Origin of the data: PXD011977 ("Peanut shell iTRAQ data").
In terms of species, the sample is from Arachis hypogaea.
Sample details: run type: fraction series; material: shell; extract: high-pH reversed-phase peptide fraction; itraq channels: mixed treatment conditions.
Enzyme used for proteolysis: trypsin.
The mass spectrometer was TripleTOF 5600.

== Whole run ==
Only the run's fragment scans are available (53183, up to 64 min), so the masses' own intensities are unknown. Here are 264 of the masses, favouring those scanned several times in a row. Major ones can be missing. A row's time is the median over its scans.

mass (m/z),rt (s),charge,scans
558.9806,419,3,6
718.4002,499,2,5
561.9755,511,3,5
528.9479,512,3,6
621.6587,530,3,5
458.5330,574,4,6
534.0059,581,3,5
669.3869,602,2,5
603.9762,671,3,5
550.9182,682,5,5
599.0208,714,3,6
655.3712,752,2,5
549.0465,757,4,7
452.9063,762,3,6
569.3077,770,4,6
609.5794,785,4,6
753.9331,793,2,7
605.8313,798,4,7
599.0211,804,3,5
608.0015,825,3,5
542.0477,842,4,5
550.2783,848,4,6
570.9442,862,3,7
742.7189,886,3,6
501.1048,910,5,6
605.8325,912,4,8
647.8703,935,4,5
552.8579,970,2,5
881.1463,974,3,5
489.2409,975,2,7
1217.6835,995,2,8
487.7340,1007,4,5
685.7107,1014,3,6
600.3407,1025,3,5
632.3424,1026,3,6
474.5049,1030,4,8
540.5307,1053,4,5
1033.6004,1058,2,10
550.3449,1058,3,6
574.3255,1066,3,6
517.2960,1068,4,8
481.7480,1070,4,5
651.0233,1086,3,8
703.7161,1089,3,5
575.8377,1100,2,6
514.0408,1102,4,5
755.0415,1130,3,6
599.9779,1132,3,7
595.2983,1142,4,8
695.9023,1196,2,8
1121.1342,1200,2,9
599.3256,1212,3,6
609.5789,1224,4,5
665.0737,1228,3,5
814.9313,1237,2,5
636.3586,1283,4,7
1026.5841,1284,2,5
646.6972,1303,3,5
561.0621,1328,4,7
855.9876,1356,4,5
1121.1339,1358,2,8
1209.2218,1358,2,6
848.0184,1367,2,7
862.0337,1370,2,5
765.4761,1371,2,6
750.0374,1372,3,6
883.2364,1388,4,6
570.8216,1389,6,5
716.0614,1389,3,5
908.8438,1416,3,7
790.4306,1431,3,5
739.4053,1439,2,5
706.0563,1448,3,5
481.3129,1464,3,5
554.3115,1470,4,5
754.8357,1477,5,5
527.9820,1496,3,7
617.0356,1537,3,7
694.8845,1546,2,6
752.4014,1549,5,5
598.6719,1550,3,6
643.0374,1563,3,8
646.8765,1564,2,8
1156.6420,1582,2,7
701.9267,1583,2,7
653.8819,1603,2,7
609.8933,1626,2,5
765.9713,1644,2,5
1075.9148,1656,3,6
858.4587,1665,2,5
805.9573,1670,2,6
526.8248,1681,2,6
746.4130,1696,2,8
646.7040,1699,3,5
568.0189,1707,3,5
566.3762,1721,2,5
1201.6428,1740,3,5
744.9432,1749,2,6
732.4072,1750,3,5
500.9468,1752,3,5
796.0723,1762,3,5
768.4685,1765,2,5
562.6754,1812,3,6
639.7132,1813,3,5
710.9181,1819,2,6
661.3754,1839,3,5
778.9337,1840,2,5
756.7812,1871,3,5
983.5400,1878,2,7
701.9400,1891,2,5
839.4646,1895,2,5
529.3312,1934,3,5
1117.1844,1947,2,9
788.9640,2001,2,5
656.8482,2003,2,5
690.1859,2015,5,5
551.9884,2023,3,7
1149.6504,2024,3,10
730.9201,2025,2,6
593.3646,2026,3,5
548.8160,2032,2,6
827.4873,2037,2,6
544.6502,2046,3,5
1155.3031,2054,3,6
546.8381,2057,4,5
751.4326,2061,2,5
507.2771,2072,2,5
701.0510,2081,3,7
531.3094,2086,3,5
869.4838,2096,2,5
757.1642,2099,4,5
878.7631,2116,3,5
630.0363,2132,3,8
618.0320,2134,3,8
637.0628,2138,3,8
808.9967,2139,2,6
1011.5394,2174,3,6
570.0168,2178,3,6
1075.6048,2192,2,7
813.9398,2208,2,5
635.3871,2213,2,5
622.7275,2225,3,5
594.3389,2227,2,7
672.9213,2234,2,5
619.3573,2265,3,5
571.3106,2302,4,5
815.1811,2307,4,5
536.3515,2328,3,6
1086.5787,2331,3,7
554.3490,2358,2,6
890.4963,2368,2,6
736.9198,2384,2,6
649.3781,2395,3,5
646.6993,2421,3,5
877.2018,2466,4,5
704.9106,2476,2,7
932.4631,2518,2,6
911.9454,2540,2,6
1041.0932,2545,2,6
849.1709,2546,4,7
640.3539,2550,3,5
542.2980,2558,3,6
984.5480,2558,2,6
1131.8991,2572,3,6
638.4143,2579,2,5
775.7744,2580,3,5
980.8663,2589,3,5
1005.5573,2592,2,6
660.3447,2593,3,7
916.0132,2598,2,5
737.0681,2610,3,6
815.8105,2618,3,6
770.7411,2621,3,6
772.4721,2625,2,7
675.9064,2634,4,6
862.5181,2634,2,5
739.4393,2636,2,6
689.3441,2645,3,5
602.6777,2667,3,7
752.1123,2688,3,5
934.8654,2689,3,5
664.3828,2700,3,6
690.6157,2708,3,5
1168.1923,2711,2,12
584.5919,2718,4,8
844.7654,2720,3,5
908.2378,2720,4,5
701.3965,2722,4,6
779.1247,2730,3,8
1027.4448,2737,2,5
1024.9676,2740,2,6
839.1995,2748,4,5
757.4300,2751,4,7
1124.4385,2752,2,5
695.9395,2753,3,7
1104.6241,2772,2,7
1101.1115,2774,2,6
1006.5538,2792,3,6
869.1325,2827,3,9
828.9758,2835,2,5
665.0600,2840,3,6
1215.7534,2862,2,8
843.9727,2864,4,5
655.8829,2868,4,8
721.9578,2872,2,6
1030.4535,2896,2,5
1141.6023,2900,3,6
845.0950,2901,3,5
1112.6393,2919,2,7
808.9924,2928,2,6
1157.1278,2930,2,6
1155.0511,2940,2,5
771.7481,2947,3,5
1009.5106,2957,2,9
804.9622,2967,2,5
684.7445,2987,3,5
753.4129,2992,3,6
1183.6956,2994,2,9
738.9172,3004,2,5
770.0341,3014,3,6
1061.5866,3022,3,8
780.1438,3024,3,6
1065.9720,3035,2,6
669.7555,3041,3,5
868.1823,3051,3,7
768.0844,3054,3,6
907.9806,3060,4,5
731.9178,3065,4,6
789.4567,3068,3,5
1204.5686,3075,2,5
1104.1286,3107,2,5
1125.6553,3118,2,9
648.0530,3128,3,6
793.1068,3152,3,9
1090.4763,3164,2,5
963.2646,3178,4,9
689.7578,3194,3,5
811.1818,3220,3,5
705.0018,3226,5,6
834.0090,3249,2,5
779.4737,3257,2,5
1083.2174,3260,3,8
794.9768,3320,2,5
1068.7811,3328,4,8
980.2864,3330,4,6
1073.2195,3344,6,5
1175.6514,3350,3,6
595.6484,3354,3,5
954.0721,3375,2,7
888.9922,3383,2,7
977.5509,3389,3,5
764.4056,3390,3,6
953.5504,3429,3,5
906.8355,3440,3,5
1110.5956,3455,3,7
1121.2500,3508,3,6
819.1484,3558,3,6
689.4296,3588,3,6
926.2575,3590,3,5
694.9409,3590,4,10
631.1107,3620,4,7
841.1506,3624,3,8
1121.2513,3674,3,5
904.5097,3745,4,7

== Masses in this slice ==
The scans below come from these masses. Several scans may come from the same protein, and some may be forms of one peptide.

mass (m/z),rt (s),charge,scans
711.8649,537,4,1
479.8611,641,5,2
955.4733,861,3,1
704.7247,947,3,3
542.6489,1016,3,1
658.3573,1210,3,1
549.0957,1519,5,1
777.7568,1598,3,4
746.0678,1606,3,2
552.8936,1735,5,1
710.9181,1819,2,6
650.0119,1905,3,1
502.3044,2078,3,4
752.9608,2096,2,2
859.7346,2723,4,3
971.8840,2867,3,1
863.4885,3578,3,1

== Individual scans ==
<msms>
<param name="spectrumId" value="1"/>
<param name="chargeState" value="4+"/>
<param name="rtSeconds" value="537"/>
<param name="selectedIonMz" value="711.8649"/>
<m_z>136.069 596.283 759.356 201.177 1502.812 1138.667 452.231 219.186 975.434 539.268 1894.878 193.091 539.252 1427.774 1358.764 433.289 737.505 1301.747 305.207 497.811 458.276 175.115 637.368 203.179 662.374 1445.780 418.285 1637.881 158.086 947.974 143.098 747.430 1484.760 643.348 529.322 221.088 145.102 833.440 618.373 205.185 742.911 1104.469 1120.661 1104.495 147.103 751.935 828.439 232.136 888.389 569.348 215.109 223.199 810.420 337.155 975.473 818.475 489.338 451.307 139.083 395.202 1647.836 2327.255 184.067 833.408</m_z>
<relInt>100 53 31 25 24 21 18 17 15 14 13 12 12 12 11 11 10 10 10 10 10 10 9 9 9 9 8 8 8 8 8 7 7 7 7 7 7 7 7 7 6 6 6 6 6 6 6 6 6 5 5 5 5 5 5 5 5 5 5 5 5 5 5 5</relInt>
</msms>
Assignments:
| m/z | ion |
|---|---|
| 458.276 | y4 |
| 529.322 | y5 |
| 643.348 | y6 |
| 828.439 | y8 |
| 489.338 | b2 |
| 618.373 | b3 |
| 747.430 | b4 |
| 818.475 | b5 |
| 810.420 | y8-H2O |
Hits:
1. (+304.21)-LAEEAQANSRPGGSESQNANAPVSR: fairly high, 90%
From: GB1/RHD3-type G domain-containing protein (Ahy_A04g020901, A0A445DIT1)

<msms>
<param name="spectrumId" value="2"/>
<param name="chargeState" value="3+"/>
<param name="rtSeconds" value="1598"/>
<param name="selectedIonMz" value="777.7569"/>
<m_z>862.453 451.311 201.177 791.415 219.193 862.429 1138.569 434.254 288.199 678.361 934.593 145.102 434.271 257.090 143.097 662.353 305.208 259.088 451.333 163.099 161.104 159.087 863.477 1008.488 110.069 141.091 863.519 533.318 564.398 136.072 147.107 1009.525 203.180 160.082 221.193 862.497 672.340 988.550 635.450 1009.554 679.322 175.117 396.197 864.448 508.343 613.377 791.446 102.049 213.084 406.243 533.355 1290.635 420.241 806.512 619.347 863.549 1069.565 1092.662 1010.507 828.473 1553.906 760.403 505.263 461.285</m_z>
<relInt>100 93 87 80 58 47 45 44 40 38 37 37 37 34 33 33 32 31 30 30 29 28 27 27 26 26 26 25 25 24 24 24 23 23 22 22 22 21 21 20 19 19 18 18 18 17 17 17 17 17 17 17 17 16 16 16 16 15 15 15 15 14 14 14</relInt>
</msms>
Assignments:
| m/z | ion |
|---|---|
| 451.311 | y1 |
| 564.398 | y2 |
| 635.450 | y3 |
| 806.512 | y5 |
| 863.519 | y6 |
| 434.254 | b1 |
| 533.318 | b2 |
| 662.353 | b3 |
| 791.415 | b4 |
| 862.453 | b5 |
| 1009.525 | b6 |
| 1138.569 | b7 |
Hits:
1. (+304.21)-EVEEAFETSAAGGNAIK(+304.21): high, 99%
From: Enoyl reductase (ER) domain-containing protein (Ahy_A05g022070, A0A445CZE9)

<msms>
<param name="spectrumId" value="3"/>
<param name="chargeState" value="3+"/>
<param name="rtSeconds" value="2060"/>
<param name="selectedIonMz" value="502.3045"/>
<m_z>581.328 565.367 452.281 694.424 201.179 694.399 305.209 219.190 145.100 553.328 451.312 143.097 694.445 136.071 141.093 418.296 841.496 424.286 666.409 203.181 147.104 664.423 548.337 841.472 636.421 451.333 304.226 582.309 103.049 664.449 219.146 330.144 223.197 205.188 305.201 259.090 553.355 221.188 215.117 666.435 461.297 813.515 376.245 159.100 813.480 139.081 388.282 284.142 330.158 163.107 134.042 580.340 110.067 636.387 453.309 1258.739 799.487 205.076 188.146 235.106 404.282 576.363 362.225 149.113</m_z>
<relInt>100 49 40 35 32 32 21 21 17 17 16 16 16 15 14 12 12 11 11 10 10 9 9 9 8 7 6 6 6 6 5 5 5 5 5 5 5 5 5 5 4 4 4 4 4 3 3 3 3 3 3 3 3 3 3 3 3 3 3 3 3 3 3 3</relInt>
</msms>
Assignments:
| m/z | ion |
|---|---|
| 451.312 | y1 |
| 565.367 | y2 |
| 664.423 | y3 |
| 452.281 | b1 |
| 581.328 | b2 |
| 694.399 | b3 |
| 841.472 | b4 |
| 548.337 | y2-NH3 |
| 424.286 | a1 |
| 553.328 | a2 |
| 666.409 | a3 |
| 813.480 | a4 |
| 305.209 | cleaved tag |
Hits:
1. (+304.21)-FELFVNK(+304.21): high, 99%
From: Lysine--tRNA ligase (Ahy_A01g001534, A0A445ENV4)

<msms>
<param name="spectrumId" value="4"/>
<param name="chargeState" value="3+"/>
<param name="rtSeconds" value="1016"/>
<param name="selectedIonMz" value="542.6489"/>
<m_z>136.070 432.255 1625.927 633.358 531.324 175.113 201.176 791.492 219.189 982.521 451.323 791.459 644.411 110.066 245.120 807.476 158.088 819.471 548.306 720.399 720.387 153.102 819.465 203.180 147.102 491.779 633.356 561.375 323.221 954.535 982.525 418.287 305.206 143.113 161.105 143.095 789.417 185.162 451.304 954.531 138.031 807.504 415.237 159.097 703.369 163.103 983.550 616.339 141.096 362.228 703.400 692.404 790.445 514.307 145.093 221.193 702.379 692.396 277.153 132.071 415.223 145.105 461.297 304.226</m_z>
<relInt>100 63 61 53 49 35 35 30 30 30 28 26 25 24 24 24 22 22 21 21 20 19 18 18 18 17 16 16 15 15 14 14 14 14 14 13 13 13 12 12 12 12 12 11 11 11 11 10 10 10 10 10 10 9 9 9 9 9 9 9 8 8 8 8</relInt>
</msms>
Assignments:
| m/z | ion |
|---|---|
| 432.255 | y4 |
| 531.324 | y5 |
| 644.411 | y6 |
| 807.476 | y7 |
| 633.358 | b3 |
| 720.399 | b4 |
| 819.465 | b5 |
| 982.525 | b6 |
| 548.306 | b7++ |
| 245.120 | y2-NH3 |
| 415.237 | y4-NH3 |
| 514.307 | y5-NH3 |
| 790.445 | y7-NH3 |
| 616.339 | b3-NH3 |
| 702.379 | b4-H2O |
| 703.369 | b4-NH3 |
| 692.396 | a4 |
| 954.531 | a6 |
| 1625.927 | p |
Hits:
1. (+304.21)-RGDSVYLVGLSR: high, 99%
From: Pro-apoptotic serine protease NMA111 (Ahy_A03g011350, A0A445DQH7)

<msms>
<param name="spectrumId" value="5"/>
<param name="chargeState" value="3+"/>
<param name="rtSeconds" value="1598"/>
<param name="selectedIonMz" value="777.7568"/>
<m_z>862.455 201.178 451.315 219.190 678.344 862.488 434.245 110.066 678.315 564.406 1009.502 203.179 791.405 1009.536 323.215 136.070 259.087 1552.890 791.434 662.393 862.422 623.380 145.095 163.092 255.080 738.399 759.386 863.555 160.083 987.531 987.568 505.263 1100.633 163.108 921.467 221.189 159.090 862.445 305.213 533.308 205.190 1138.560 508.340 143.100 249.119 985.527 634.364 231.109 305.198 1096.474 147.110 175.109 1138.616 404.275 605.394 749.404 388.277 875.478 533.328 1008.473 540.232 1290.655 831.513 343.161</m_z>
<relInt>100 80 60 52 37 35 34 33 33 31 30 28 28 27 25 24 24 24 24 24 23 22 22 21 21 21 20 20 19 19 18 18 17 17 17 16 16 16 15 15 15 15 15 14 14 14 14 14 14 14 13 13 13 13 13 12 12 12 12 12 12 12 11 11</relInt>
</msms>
Same precursor as scan 2 and at about the same time. The peaks in common include scan 2's b2, b4, b5, b7, y1 and y2.
Assignments:
| m/z | ion |
|---|---|
| 451.315 | y1 |
| 564.406 | y2 |
| 533.328 | b2 |
| 791.405 | b4 |
| 862.445 | b5 |
| 1009.502 | b6 |
| 1138.560 | b7 |
| 634.364 | a3 |
| 305.213 | cleaved tag |
Hits:
1. (+304.21)-EVEEAFETSAAGGNAIK(+304.21): fairly high, 90%
From: Enoyl reductase (ER) domain-containing protein (Ahy_A05g022070, A0A445CZE9)

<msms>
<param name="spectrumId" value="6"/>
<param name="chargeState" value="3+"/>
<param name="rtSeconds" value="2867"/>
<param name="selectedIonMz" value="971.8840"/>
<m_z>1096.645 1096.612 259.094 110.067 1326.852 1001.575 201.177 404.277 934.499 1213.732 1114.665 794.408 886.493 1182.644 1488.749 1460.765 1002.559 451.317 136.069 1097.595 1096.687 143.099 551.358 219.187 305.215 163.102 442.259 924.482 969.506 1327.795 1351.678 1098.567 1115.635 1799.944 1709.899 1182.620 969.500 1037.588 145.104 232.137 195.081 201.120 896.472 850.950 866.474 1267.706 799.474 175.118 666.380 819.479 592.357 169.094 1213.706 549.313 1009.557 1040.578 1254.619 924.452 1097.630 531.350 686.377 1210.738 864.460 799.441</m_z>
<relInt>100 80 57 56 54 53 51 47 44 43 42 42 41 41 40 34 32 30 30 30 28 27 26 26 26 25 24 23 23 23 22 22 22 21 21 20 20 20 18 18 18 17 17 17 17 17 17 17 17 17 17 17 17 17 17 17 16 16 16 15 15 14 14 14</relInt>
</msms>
Assignments:
| m/z | ion |
|---|---|
| 175.118 | y1 |
| 1001.575 | y9 |
| 1114.665 | y10 |
| 1213.706 | y11 |
| 404.277 | b1 |
| 551.358 | b2 |
| 666.380 | b3 |
| 924.452 | b5 |
| 1351.678 | b9 |
| 1488.749 | b10 |
| 794.408 | b11++ |
| 850.950 | b12++ |
| 1799.944 | b13 |
| 1097.595 | y10-NH3 |
| 549.313 | y10-NH3++ |
| 866.474 | y16-NH3++ |
| 896.472 | a5 |
| 305.215 | cleaved tag |
Hits:
1. (+304.21)-VFDEELQEGHVLVLPQNFAVAVR: fairly high, 90%
From: Arachin Ahy-2 (Ahy_B06g081745, A0A2R9ZPY0)
Probably mixed in: (+304.21)-HAGDLGNVNVGDDGTVSFSISDSQIPLSGPNSIVGR (4+, m/z 972.26): y8 799.441, b7 969.506, y11 1096.612, b9 1182.620

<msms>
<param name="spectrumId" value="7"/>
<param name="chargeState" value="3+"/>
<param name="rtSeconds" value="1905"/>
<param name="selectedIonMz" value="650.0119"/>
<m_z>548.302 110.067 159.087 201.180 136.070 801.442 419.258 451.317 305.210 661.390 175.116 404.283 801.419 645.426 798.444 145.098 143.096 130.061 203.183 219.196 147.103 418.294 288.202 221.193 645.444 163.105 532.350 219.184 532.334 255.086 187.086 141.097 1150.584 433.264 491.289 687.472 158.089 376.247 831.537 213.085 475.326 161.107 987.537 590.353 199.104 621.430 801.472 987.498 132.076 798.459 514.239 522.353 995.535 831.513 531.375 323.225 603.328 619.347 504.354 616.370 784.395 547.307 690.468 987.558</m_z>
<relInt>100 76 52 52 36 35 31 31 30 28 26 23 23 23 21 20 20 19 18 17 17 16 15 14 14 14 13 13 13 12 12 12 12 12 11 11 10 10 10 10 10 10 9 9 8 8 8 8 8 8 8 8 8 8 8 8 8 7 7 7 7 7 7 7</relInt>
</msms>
Assignments:
| m/z | ion |
|---|---|
| 175.116 | y1 |
| 288.202 | y2 |
| 603.328 | y4 |
| 801.419 | y6 |
| 987.498 | y7 |
| 1150.584 | y8 |
| 433.264 | b1 |
| 548.302 | b2 |
| 661.390 | b3 |
| 798.444 | b4 |
| 784.395 | y6-NH3 |
Hits:
1. (+304.21)-QDLHYWPTWELR: high, 99%
From: Pro-apoptotic serine protease NMA111 (Ahy_A03g011350, A0A445DQH7)

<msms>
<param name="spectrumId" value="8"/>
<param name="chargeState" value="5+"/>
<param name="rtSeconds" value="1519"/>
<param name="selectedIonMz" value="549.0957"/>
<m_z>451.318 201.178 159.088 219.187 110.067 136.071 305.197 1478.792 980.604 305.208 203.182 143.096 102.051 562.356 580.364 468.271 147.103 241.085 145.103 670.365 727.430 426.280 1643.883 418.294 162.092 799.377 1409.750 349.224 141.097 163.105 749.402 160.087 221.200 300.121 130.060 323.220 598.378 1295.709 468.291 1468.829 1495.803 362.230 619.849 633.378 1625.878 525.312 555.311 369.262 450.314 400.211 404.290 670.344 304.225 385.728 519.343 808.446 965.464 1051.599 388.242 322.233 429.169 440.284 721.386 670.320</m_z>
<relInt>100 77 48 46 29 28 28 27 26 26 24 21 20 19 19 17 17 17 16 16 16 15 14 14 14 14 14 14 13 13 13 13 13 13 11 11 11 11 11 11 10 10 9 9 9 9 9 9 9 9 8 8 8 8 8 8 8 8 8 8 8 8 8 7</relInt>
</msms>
Assignments:
| m/z | ion |
|---|---|
| 451.318 | y1 |
| 580.364 | y2 |
| 727.430 | y3 |
| 369.262 | b1++ |
| 426.280 | b2++ |
| 980.604 | b3 |
| 619.849 | b5++ |
| 1295.709 | b6 |
| 1409.750 | b8 |
| 562.356 | y2-H2O |
| 1478.792 | b9-H2O |
Hits:
1. (+304.21)-K(+304.21)NEEEGGGSFLEEFEK(+304.21): high, 99%
From: Glycosyltransferase (Ahy_B05g079613, A0A444ZAI1)

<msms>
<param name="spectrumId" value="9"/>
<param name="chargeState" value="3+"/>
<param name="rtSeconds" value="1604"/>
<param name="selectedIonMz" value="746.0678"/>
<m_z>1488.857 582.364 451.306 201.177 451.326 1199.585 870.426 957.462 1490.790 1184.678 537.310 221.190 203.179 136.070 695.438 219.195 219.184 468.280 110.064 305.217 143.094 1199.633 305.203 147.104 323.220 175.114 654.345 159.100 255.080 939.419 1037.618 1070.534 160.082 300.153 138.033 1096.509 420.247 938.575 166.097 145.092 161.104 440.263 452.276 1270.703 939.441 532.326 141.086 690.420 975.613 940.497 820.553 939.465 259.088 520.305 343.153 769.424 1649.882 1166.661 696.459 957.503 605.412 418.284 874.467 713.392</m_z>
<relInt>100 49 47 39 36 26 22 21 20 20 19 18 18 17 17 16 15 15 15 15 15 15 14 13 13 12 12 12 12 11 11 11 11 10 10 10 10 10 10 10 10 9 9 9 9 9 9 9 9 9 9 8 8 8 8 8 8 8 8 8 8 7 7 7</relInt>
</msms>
Assignments:
| m/z | ion |
|---|---|
| 451.326 | y1 |
| 582.364 | y2 |
| 695.438 | y3 |
| 1037.618 | y6 |
| 1166.661 | y7 |
| 468.280 | b1 |
| 654.345 | b3 |
| 870.426 | b5 |
| 957.462 | b6 |
| 1070.534 | b7 |
| 1199.585 | b8 |
| 939.441 | b6-H2O |
| 305.217 | cleaved tag |
Hits:
1. (+304.21)-YADSESLEVNEIMK(+304.21): high, 99%
From: (-)-germacrene D synthase (Ahy_A08g040060, A0A445BY29)

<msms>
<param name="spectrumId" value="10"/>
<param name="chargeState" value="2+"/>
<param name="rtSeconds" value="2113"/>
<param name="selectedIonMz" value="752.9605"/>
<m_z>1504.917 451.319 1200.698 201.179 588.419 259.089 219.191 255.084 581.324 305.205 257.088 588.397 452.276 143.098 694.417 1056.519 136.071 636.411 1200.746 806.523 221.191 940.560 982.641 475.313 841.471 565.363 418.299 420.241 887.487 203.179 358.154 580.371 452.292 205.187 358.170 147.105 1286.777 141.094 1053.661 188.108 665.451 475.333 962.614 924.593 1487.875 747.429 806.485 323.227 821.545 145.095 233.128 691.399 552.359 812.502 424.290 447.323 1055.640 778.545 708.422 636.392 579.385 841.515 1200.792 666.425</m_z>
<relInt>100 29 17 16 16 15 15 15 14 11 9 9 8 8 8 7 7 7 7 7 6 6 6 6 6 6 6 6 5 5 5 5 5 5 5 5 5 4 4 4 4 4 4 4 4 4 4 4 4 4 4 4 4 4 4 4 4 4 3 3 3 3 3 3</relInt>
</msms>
The same neutral mass as scan 3, in a different charge state. Shared peaks include that scan's b1, b2, b4, y1 and y2.
Assignments:
| m/z | ion |
|---|---|
| 451.319 | y1 |
| 565.363 | y2 |
| 924.593 | y5 |
| 452.276 | b1 |
| 581.324 | b2 |
| 694.417 | b3 |
| 841.471 | b4 |
| 940.560 | b5 |
| 424.290 | a1 |
| 666.425 | a3 |
Hits:
1. (+304.21)-FELFVNK(+304.21): high, 99%
From: Lysine--tRNA ligase (Ahy_A01g001534, A0A445ENV4)

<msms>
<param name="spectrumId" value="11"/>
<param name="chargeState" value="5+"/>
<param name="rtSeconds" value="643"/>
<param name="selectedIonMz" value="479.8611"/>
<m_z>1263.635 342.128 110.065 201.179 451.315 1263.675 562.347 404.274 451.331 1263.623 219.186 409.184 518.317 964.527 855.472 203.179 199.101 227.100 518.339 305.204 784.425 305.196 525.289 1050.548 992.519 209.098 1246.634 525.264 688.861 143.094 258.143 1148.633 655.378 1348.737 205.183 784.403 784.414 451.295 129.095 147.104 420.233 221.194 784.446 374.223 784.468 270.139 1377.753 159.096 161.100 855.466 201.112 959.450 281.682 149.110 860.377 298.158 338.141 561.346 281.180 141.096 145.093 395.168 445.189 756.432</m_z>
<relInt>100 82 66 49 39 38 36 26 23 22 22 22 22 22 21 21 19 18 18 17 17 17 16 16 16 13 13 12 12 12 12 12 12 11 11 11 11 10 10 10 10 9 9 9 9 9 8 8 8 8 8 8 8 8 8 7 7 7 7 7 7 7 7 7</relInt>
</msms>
Assignments:
| m/z | ion |
|---|---|
| 451.315 | y1 |
| 404.274 | b1 |
| 518.317 | b2 |
| 655.378 | b3 |
| 784.425 | b4 |
| 855.466 | b5 |
| 992.519 | b6 |
| 1263.635 | b9 |
| 688.861 | b10++ |
| 562.347 | y2-NH3 |
| 281.682 | y2-NH3++ |
| 756.432 | a4 |
| 964.527 | a6 |
| 342.128 | int. PED |
| 395.168 | int. EAHG |
| 409.184 | int. HGVD |
Hits:
1. (+304.21)-VNHEAHGVDIPEDVQK(+304.21): high, 99%
From: 3-deoxy-manno-octulosonate cytidylyltransferase (Ahy_B08g092689, A0A444Y4J8)

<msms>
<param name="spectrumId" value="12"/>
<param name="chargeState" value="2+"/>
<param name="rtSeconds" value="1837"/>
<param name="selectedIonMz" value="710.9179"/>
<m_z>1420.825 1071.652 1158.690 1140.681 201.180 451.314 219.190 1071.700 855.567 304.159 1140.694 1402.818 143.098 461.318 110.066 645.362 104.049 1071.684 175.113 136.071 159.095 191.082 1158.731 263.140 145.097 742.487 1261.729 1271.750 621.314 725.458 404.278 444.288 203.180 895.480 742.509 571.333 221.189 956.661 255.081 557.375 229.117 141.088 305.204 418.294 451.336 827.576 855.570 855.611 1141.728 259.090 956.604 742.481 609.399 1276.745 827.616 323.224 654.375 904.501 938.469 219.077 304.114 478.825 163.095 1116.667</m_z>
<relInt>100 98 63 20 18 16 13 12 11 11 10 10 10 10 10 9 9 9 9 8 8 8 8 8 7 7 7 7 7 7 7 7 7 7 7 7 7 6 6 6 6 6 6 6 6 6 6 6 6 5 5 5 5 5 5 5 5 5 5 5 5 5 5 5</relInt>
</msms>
Assignments:
| m/z | ion |
|---|---|
| 263.140 | y2 |
| 461.318 | b1 |
| 742.487 | b4 |
| 855.570 | b5 |
| 956.604 | b6 |
| 1071.652 | b7 |
| 1158.690 | b8 |
| 645.362 | b9++ |
| 557.375 | b2-NH3 |
| 725.458 | b4-NH3 |
| 1140.681 | b8-H2O |
| 571.333 | b8-NH3++ |
| 827.576 | a5 |
| 304.114 | int. TDS |
Hits:
1. (+304.21)-RLPALTDSML: high, 99%
From: C2 domain-containing protein (Ahy_A02g010083, A0A445EJ13)

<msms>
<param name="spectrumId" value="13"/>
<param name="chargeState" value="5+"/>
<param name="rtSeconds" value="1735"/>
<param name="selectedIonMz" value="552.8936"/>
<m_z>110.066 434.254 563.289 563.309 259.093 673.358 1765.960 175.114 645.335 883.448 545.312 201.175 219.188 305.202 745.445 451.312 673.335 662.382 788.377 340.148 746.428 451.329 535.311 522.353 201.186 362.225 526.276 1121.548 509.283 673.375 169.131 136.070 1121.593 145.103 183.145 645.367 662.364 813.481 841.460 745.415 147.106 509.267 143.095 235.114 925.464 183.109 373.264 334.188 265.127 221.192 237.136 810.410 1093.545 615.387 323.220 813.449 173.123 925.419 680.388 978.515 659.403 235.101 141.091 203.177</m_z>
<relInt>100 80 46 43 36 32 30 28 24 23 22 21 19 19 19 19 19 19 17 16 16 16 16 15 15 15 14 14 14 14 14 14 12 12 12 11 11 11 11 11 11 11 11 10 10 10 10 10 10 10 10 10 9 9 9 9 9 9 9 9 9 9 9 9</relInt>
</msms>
Assignments:
| m/z | ion |
|---|---|
| 526.276 | y4 |
| 673.335 | y5 |
| 788.377 | y6 |
| 925.419 | y7 |
| 1121.548 | y9 |
| 883.448 | y14++ |
| 434.254 | b1 |
| 563.289 | b2 |
| 662.364 | b3 |
| 978.515 | b14-NH3++ |
| 535.311 | a2 |
| 334.188 | int. PVH |
| 645.335 | int. PIYRD |
Hits:
1. (+304.21)-EEVPVHPIYRDPVHDFGFFR: fairly high, 90%
From: Pro-apoptotic serine protease NMA111 (Ahy_A03g011350, A0A445DQH7)

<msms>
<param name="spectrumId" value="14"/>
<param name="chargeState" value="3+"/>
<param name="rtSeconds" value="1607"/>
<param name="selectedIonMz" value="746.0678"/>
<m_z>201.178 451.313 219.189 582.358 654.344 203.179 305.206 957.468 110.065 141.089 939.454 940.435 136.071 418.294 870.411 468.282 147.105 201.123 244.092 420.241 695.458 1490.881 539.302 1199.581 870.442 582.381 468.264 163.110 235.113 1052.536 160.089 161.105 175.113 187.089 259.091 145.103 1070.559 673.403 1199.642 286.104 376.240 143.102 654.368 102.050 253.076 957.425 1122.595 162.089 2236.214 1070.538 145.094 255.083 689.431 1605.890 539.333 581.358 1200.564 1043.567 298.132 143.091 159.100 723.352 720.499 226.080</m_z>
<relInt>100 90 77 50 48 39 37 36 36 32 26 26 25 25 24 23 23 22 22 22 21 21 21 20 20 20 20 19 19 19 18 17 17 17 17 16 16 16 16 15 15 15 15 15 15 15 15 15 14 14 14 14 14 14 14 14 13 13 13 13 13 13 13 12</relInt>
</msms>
The same precursor as scan 9 and at about the same time. The peaks in common include scan 9's b1, b3, b5, b6, b7, b8 and y2.
Assignments:
| m/z | ion |
|---|---|
| 451.313 | y1 |
| 582.358 | y2 |
| 695.458 | y3 |
| 468.282 | b1 |
| 654.344 | b3 |
| 870.411 | b5 |
| 957.468 | b6 |
| 1070.538 | b7 |
| 1199.581 | b8 |
| 723.352 | b4-H2O |
| 939.454 | b6-H2O |
| 1052.536 | b7-H2O |
Hits:
1. (+304.21)-YADSESLEVNEIMK(+304.21): high, 99%
From: (-)-germacrene D synthase (Ahy_A08g040060, A0A445BY29)

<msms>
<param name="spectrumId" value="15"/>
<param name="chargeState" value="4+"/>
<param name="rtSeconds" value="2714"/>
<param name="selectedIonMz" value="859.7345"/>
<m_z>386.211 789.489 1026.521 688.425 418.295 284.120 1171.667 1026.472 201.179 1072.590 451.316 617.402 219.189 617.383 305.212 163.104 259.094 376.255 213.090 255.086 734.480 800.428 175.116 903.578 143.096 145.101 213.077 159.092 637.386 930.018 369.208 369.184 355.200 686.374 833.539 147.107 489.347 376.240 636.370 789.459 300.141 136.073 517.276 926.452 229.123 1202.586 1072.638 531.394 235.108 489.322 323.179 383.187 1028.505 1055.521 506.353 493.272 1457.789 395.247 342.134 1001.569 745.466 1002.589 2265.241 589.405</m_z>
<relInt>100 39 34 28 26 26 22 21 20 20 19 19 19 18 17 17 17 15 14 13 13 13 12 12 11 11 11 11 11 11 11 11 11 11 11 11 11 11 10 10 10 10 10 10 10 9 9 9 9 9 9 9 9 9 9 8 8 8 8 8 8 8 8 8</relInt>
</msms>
Assignments:
| m/z | ion |
|---|---|
| 175.116 | y1 |
| 386.211 | y3 |
| 1026.472 | y9 |
| 930.018 | y14++ |
| 2265.241 | y18 |
| 376.255 | b1 |
| 617.402 | b3 |
| 688.425 | b4 |
| 789.489 | b5 |
| 1001.569 | b7 |
| 1072.590 | b8 |
| 1171.667 | b9 |
| 369.184 | y3-NH3 |
| 589.405 | a3 |
| 342.134 | int. PED |
| 734.480 | int. TSLK(+304.21) |
| 305.212 | cleaved tag |
Hits:
1. (+304.21)-ALQATPDAVFSTAVTSLK(+304.21)PEDALDPNR: fairly high, 90%
From: 3-deoxy-manno-octulosonate cytidylyltransferase (Ahy_B08g092689, A0A444Y4J8)

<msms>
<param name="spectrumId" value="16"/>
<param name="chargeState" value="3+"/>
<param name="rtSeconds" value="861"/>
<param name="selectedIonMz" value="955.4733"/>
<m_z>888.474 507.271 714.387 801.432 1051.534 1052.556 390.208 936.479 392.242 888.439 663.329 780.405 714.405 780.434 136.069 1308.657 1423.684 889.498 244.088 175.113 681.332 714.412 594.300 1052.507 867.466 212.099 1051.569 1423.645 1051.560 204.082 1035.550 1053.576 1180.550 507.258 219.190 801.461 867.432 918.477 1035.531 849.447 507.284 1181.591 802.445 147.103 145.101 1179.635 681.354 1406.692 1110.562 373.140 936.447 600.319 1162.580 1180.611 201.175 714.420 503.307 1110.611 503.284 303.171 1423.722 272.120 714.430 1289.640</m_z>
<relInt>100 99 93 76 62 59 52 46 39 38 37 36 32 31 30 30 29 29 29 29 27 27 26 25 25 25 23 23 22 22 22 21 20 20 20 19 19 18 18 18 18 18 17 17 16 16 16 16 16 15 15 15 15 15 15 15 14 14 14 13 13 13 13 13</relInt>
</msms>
Assignments:
| m/z | ion |
|---|---|
| 390.208 | y3 |
| 503.284 | y4 |
| 714.387 | y6 |
| 801.432 | y7 |
| 888.439 | y8 |
| 1051.534 | y9 |
| 1180.550 | y10 |
| 1423.645 | y12 |
| 392.242 | b1 |
| 507.271 | b2 |
| 594.300 | b3 |
| 681.332 | b4 |
| 780.405 | b5 |
| 867.432 | b6 |
| 1110.562 | b9 |
| 600.319 | y5-NH3 |
| 663.329 | b4-H2O |
| 936.447 | b7-H2O |
| 1035.531 | b8-H2O |
| 1423.684 | b13-NH3 |
Hits:
1. (+304.21)-SN(+0.98)SSVSSVGSSGVDQEYSSPNLSQR via the M+1 peak: fairly high, 90%
From: GB1/RHD3-type G domain-containing protein (Ahy_A04g020901, A0A445DIT1)

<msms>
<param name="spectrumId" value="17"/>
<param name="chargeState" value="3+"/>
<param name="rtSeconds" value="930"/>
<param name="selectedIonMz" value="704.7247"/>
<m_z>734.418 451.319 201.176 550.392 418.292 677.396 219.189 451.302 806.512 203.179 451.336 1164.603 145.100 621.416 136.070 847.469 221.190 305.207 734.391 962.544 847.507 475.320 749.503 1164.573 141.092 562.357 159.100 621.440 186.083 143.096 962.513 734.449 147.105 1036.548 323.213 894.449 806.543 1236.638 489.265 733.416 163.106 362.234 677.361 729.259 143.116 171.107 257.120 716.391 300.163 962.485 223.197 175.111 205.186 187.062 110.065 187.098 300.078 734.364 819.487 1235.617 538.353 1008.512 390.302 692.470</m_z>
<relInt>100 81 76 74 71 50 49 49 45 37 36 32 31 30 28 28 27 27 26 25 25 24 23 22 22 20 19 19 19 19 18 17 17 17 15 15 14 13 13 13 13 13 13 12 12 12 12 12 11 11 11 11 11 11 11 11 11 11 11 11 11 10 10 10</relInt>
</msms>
Assignments:
| m/z | ion |
|---|---|
| 451.319 | y1 |
| 550.392 | y2 |
| 621.416 | y3 |
| 692.470 | y4 |
| 806.512 | y6 |
| 418.292 | b1 |
| 475.320 | b2 |
| 562.357 | b3 |
| 734.391 | b5 |
| 847.469 | b6 |
| 962.513 | b7 |
| 1164.573 | b9 |
| 1235.617 | b10 |
| 716.391 | b5-H2O |
| 390.302 | a1 |
| 819.487 | a6 |
Hits:
1. (+304.21)-LGSDGLDSDAAGGAAVK(+304.21): high, 99%
From: Pro-apoptotic serine protease NMA111 (Ahy_A03g011350, A0A445DQH7)

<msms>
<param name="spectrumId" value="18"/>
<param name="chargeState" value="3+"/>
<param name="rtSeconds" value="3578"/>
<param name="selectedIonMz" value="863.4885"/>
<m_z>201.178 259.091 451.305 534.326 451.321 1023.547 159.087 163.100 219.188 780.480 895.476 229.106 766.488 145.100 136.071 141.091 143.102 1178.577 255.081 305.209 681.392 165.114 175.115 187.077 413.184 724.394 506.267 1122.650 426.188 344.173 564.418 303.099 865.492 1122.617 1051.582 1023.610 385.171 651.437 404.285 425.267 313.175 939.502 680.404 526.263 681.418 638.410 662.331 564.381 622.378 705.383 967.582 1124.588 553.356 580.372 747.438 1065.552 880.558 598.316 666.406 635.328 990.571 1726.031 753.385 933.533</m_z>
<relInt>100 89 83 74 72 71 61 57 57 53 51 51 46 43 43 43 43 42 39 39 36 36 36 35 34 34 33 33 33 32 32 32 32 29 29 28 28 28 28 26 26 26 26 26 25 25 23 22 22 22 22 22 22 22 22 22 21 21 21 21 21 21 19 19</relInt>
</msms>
Assignments:
| m/z | ion |
|---|---|
| 451.321 | y1 |
| 651.437 | y3 |
| 534.326 | b2 |
| 681.392 | b3 |
| 1023.547 | b6 |
| 1122.617 | b7 |
Hits:
1. (+304.21)-TQFVDQVMDLVELDSLK(+304.21): fairly high, 90%
From: Malic enzyme (Ahy_A09g046418, A0A445BPR5)

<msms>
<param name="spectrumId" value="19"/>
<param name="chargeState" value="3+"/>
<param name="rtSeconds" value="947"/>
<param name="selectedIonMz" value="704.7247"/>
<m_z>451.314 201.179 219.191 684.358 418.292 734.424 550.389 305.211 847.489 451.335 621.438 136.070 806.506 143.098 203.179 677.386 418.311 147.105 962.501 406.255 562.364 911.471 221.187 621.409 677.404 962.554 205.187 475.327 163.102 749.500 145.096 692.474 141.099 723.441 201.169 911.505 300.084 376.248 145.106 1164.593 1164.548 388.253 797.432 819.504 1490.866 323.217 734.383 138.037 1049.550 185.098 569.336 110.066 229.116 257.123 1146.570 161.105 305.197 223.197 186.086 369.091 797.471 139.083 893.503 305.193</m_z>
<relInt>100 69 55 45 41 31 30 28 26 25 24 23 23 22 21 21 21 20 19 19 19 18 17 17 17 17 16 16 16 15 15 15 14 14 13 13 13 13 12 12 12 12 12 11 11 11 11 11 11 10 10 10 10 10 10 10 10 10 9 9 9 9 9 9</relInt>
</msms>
The same precursor as scan 17 and at about the same time. The peaks in common include that scan's b1, b2, b7, b9, y1, y2, y4 and y6.
Assignments:
| m/z | ion |
|---|---|
| 451.314 | y1 |
| 550.389 | y2 |
| 692.474 | y4 |
| 806.506 | y6 |
| 418.292 | b1 |
| 475.327 | b2 |
| 677.386 | b4 |
| 847.489 | b6 |
| 962.501 | b7 |
| 1049.550 | b8 |
| 1164.548 | b9 |
| 1146.570 | b9-H2O |
Hits:
1. (+304.21)-LGSDGLDSDAAGGAAVK(+304.21): high, 99%
From: Pro-apoptotic serine protease NMA111 (Ahy_A03g011350, A0A445DQH7)

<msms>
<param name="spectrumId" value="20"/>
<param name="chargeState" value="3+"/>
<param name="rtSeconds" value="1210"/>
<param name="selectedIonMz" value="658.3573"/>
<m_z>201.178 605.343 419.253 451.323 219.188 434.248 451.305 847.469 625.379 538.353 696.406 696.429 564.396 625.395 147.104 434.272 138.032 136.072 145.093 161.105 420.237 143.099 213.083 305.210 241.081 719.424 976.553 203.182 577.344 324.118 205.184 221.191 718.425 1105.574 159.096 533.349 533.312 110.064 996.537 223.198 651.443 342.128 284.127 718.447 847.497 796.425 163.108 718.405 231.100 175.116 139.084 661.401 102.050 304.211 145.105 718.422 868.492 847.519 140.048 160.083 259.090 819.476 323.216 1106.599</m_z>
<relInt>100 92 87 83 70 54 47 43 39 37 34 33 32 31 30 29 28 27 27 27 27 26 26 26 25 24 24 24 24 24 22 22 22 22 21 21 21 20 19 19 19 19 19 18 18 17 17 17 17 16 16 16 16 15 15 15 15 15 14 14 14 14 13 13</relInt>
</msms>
Assignments:
| m/z | ion |
|---|---|
| 451.323 | y1 |
| 538.353 | y2 |
| 625.379 | y3 |
| 696.429 | y4 |
| 868.492 | y6 |
| 419.253 | b1 |
| 605.343 | b2 |
| 718.422 | b3 |
| 847.469 | b4 |
| 577.344 | a2 |
| 819.476 | a4 |
Hits:
1. (+304.21)-NWLEEETAASSK(+304.21): high, 99%
From: Uncharacterized protein (Ahy_B04g069181, A0A444ZBW8)

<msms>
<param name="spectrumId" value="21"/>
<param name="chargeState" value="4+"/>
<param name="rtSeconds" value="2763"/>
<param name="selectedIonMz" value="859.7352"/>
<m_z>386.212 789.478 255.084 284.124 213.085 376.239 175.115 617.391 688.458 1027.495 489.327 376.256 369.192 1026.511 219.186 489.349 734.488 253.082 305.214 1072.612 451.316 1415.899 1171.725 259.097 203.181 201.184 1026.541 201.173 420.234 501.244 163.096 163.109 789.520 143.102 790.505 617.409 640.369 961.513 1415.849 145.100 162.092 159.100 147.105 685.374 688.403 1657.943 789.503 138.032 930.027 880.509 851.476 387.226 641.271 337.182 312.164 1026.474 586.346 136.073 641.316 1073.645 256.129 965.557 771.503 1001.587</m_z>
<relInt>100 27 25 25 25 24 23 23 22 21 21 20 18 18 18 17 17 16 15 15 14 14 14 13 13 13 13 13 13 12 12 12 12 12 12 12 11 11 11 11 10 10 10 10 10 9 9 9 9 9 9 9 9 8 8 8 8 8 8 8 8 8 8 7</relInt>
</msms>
Same precursor as scan 15. Recurring here: that scan's b1, b3, b5, b8, y3, y9 and y14++.
Assignments:
| m/z | ion |
|---|---|
| 386.212 | y3 |
| 501.244 | y4 |
| 685.374 | y6 |
| 1026.474 | y9 |
| 930.027 | y14++ |
| 376.256 | b1 |
| 489.327 | b2 |
| 617.391 | b3 |
| 789.478 | b5 |
| 1072.612 | b8 |
| 369.192 | y3-NH3 |
| 284.124 | int. PDA |
| 305.214 | cleaved tag |
Hits:
1. (+304.21)-ALQATPDAVFSTAVTSLK(+304.21)PEDALDPNR: fairly high, 90%
From: 3-deoxy-manno-octulosonate cytidylyltransferase (Ahy_B08g092689, A0A444Y4J8)

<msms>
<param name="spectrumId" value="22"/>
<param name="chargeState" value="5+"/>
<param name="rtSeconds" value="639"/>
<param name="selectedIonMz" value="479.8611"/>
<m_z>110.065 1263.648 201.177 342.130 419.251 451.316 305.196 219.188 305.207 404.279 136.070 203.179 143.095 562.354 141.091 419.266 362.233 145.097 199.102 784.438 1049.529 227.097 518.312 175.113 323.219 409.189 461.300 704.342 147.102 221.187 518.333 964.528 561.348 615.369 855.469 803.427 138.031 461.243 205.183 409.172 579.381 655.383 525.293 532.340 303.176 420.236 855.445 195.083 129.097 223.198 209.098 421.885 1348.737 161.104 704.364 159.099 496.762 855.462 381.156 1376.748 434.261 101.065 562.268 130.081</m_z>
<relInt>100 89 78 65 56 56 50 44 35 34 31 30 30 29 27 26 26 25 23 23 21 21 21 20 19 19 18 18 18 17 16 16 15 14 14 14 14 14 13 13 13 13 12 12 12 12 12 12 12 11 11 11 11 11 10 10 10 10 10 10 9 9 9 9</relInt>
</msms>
The same precursor as scan 11 and at about the same time. The peaks in common include that scan's b1, b3, b4, b5, b9 and y1.
Assignments:
| m/z | ion |
|---|---|
| 451.316 | y1 |
| 579.381 | y2 |
| 404.279 | b1 |
| 518.333 | b2 |
| 655.383 | b3 |
| 784.438 | b4 |
| 855.462 | b5 |
| 496.762 | b6++ |
| 1049.529 | b7 |
| 1263.648 | b9 |
| 421.885 | b9+++ |
| 1376.748 | b10 |
| 562.354 | y2-NH3 |
| 1348.737 | a10 |
| 342.130 | int. PED |
Hits:
1. (+304.21)-VNHEAHGVDIPEDVQK(+304.21): high, 99%
From: 3-deoxy-manno-octulosonate cytidylyltransferase (Ahy_B08g092689, A0A444Y4J8)

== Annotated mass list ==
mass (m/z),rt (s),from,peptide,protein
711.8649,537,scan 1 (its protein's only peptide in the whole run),(+304.21)-LAEEAQANSRPGGSESQNANAPVSR,GB1/RHD3-type G domain-containing protein (A0A445DIT1) (rests on one peptide)
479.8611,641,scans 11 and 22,(+304.21)-VNHEAHGVDIPEDVQK(+304.21),3-deoxy-manno-octulosonate cytidylyltransferase (A0A444Y4J8)
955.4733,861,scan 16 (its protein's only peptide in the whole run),(+304.21)-SN(+0.98)SSVSSVGSSGVDQEYSSPNLSQR via the M+1 peak,GB1/RHD3-type G domain-containing protein (A0A445DIT1) (rests on one peptide)
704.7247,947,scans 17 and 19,(+304.21)-LGSDGLDSDAAGGAAVK(+304.21),Pro-apoptotic serine protease NMA111 (A0A445DQH7)
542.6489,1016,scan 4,(+304.21)-RGDSVYLVGLSR,Pro-apoptotic serine protease NMA111 (A0A445DQH7)
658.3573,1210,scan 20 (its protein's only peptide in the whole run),(+304.21)-NWLEEETAASSK(+304.21),Uncharacterized protein (A0A444ZBW8) (rests on one peptide)
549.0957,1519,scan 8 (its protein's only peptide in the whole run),(+304.21)-K(+304.21)NEEEGGGSFLEEFEK(+304.21),Glycosyltransferase (A0A444ZAI1) (rests on one peptide)
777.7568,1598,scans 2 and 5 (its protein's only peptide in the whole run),(+304.21)-EVEEAFETSAAGGNAIK(+304.21),Enoyl reductase (ER) domain-containing protein (A0A445CZE9) (rests on one peptide)
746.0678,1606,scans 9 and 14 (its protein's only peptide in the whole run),(+304.21)-YADSESLEVNEIMK(+304.21),(-)-germacrene D synthase (A0A445BY29) (rests on one peptide)
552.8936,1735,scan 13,(+304.21)-EEVPVHPIYRDPVHDFGFFR,Pro-apoptotic serine protease NMA111 (A0A445DQH7)
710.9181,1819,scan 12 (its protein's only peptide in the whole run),(+304.21)-RLPALTDSML,C2 domain-containing protein (A0A445EJ13) (rests on one peptide)
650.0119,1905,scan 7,(+304.21)-QDLHYWPTWELR,Pro-apoptotic serine protease NMA111 (A0A445DQH7)
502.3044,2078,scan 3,(+304.21)-FELFVNK(+304.21),Lysine--tRNA ligase (A0A445ENV4)
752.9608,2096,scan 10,(+304.21)-FELFVNK(+304.21),Lysine--tRNA ligase (A0A445ENV4)
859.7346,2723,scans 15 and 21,(+304.21)-ALQATPDAVFSTAVTSLK(+304.21)PEDALDPNR,3-deoxy-manno-octulosonate cytidylyltransferase (A0A444Y4J8)
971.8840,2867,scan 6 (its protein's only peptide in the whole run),(+304.21)-VFDEELQEGHVLVLPQNFAVAVR,Arachin Ahy-2 (A0A2R9ZPY0) (rests on one peptide)
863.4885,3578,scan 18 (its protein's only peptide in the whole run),(+304.21)-TQFVDQVMDLVELDSLK(+304.21),Malic enzyme (A0A445BPR5) (rests on one peptide)

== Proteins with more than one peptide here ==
- Scans 1 and 16: 2 peptides of GB1/RHD3-type G domain-containing protein (Ahy_A04g020901, A0A445DIT1). These scans cover residues 820-844 and 858-882 of its 893 residues.
- Scans 4, 7, 13, 17 and 19: 4 peptides of Pro-apoptotic serine protease NMA111 (Ahy_A03g011350, A0A445DQH7). These scans cover residues 9-25, 114-133, 739-750 and 1081-1092 of its 1113 residues.
- Scans 11, 15, 21 and 22: 2 peptides of 3-deoxy-manno-octulosonate cytidylyltransferase (Ahy_B08g092689, A0A444Y4J8). These scans cover residues 175-201 and 282-297 of its 308 residues.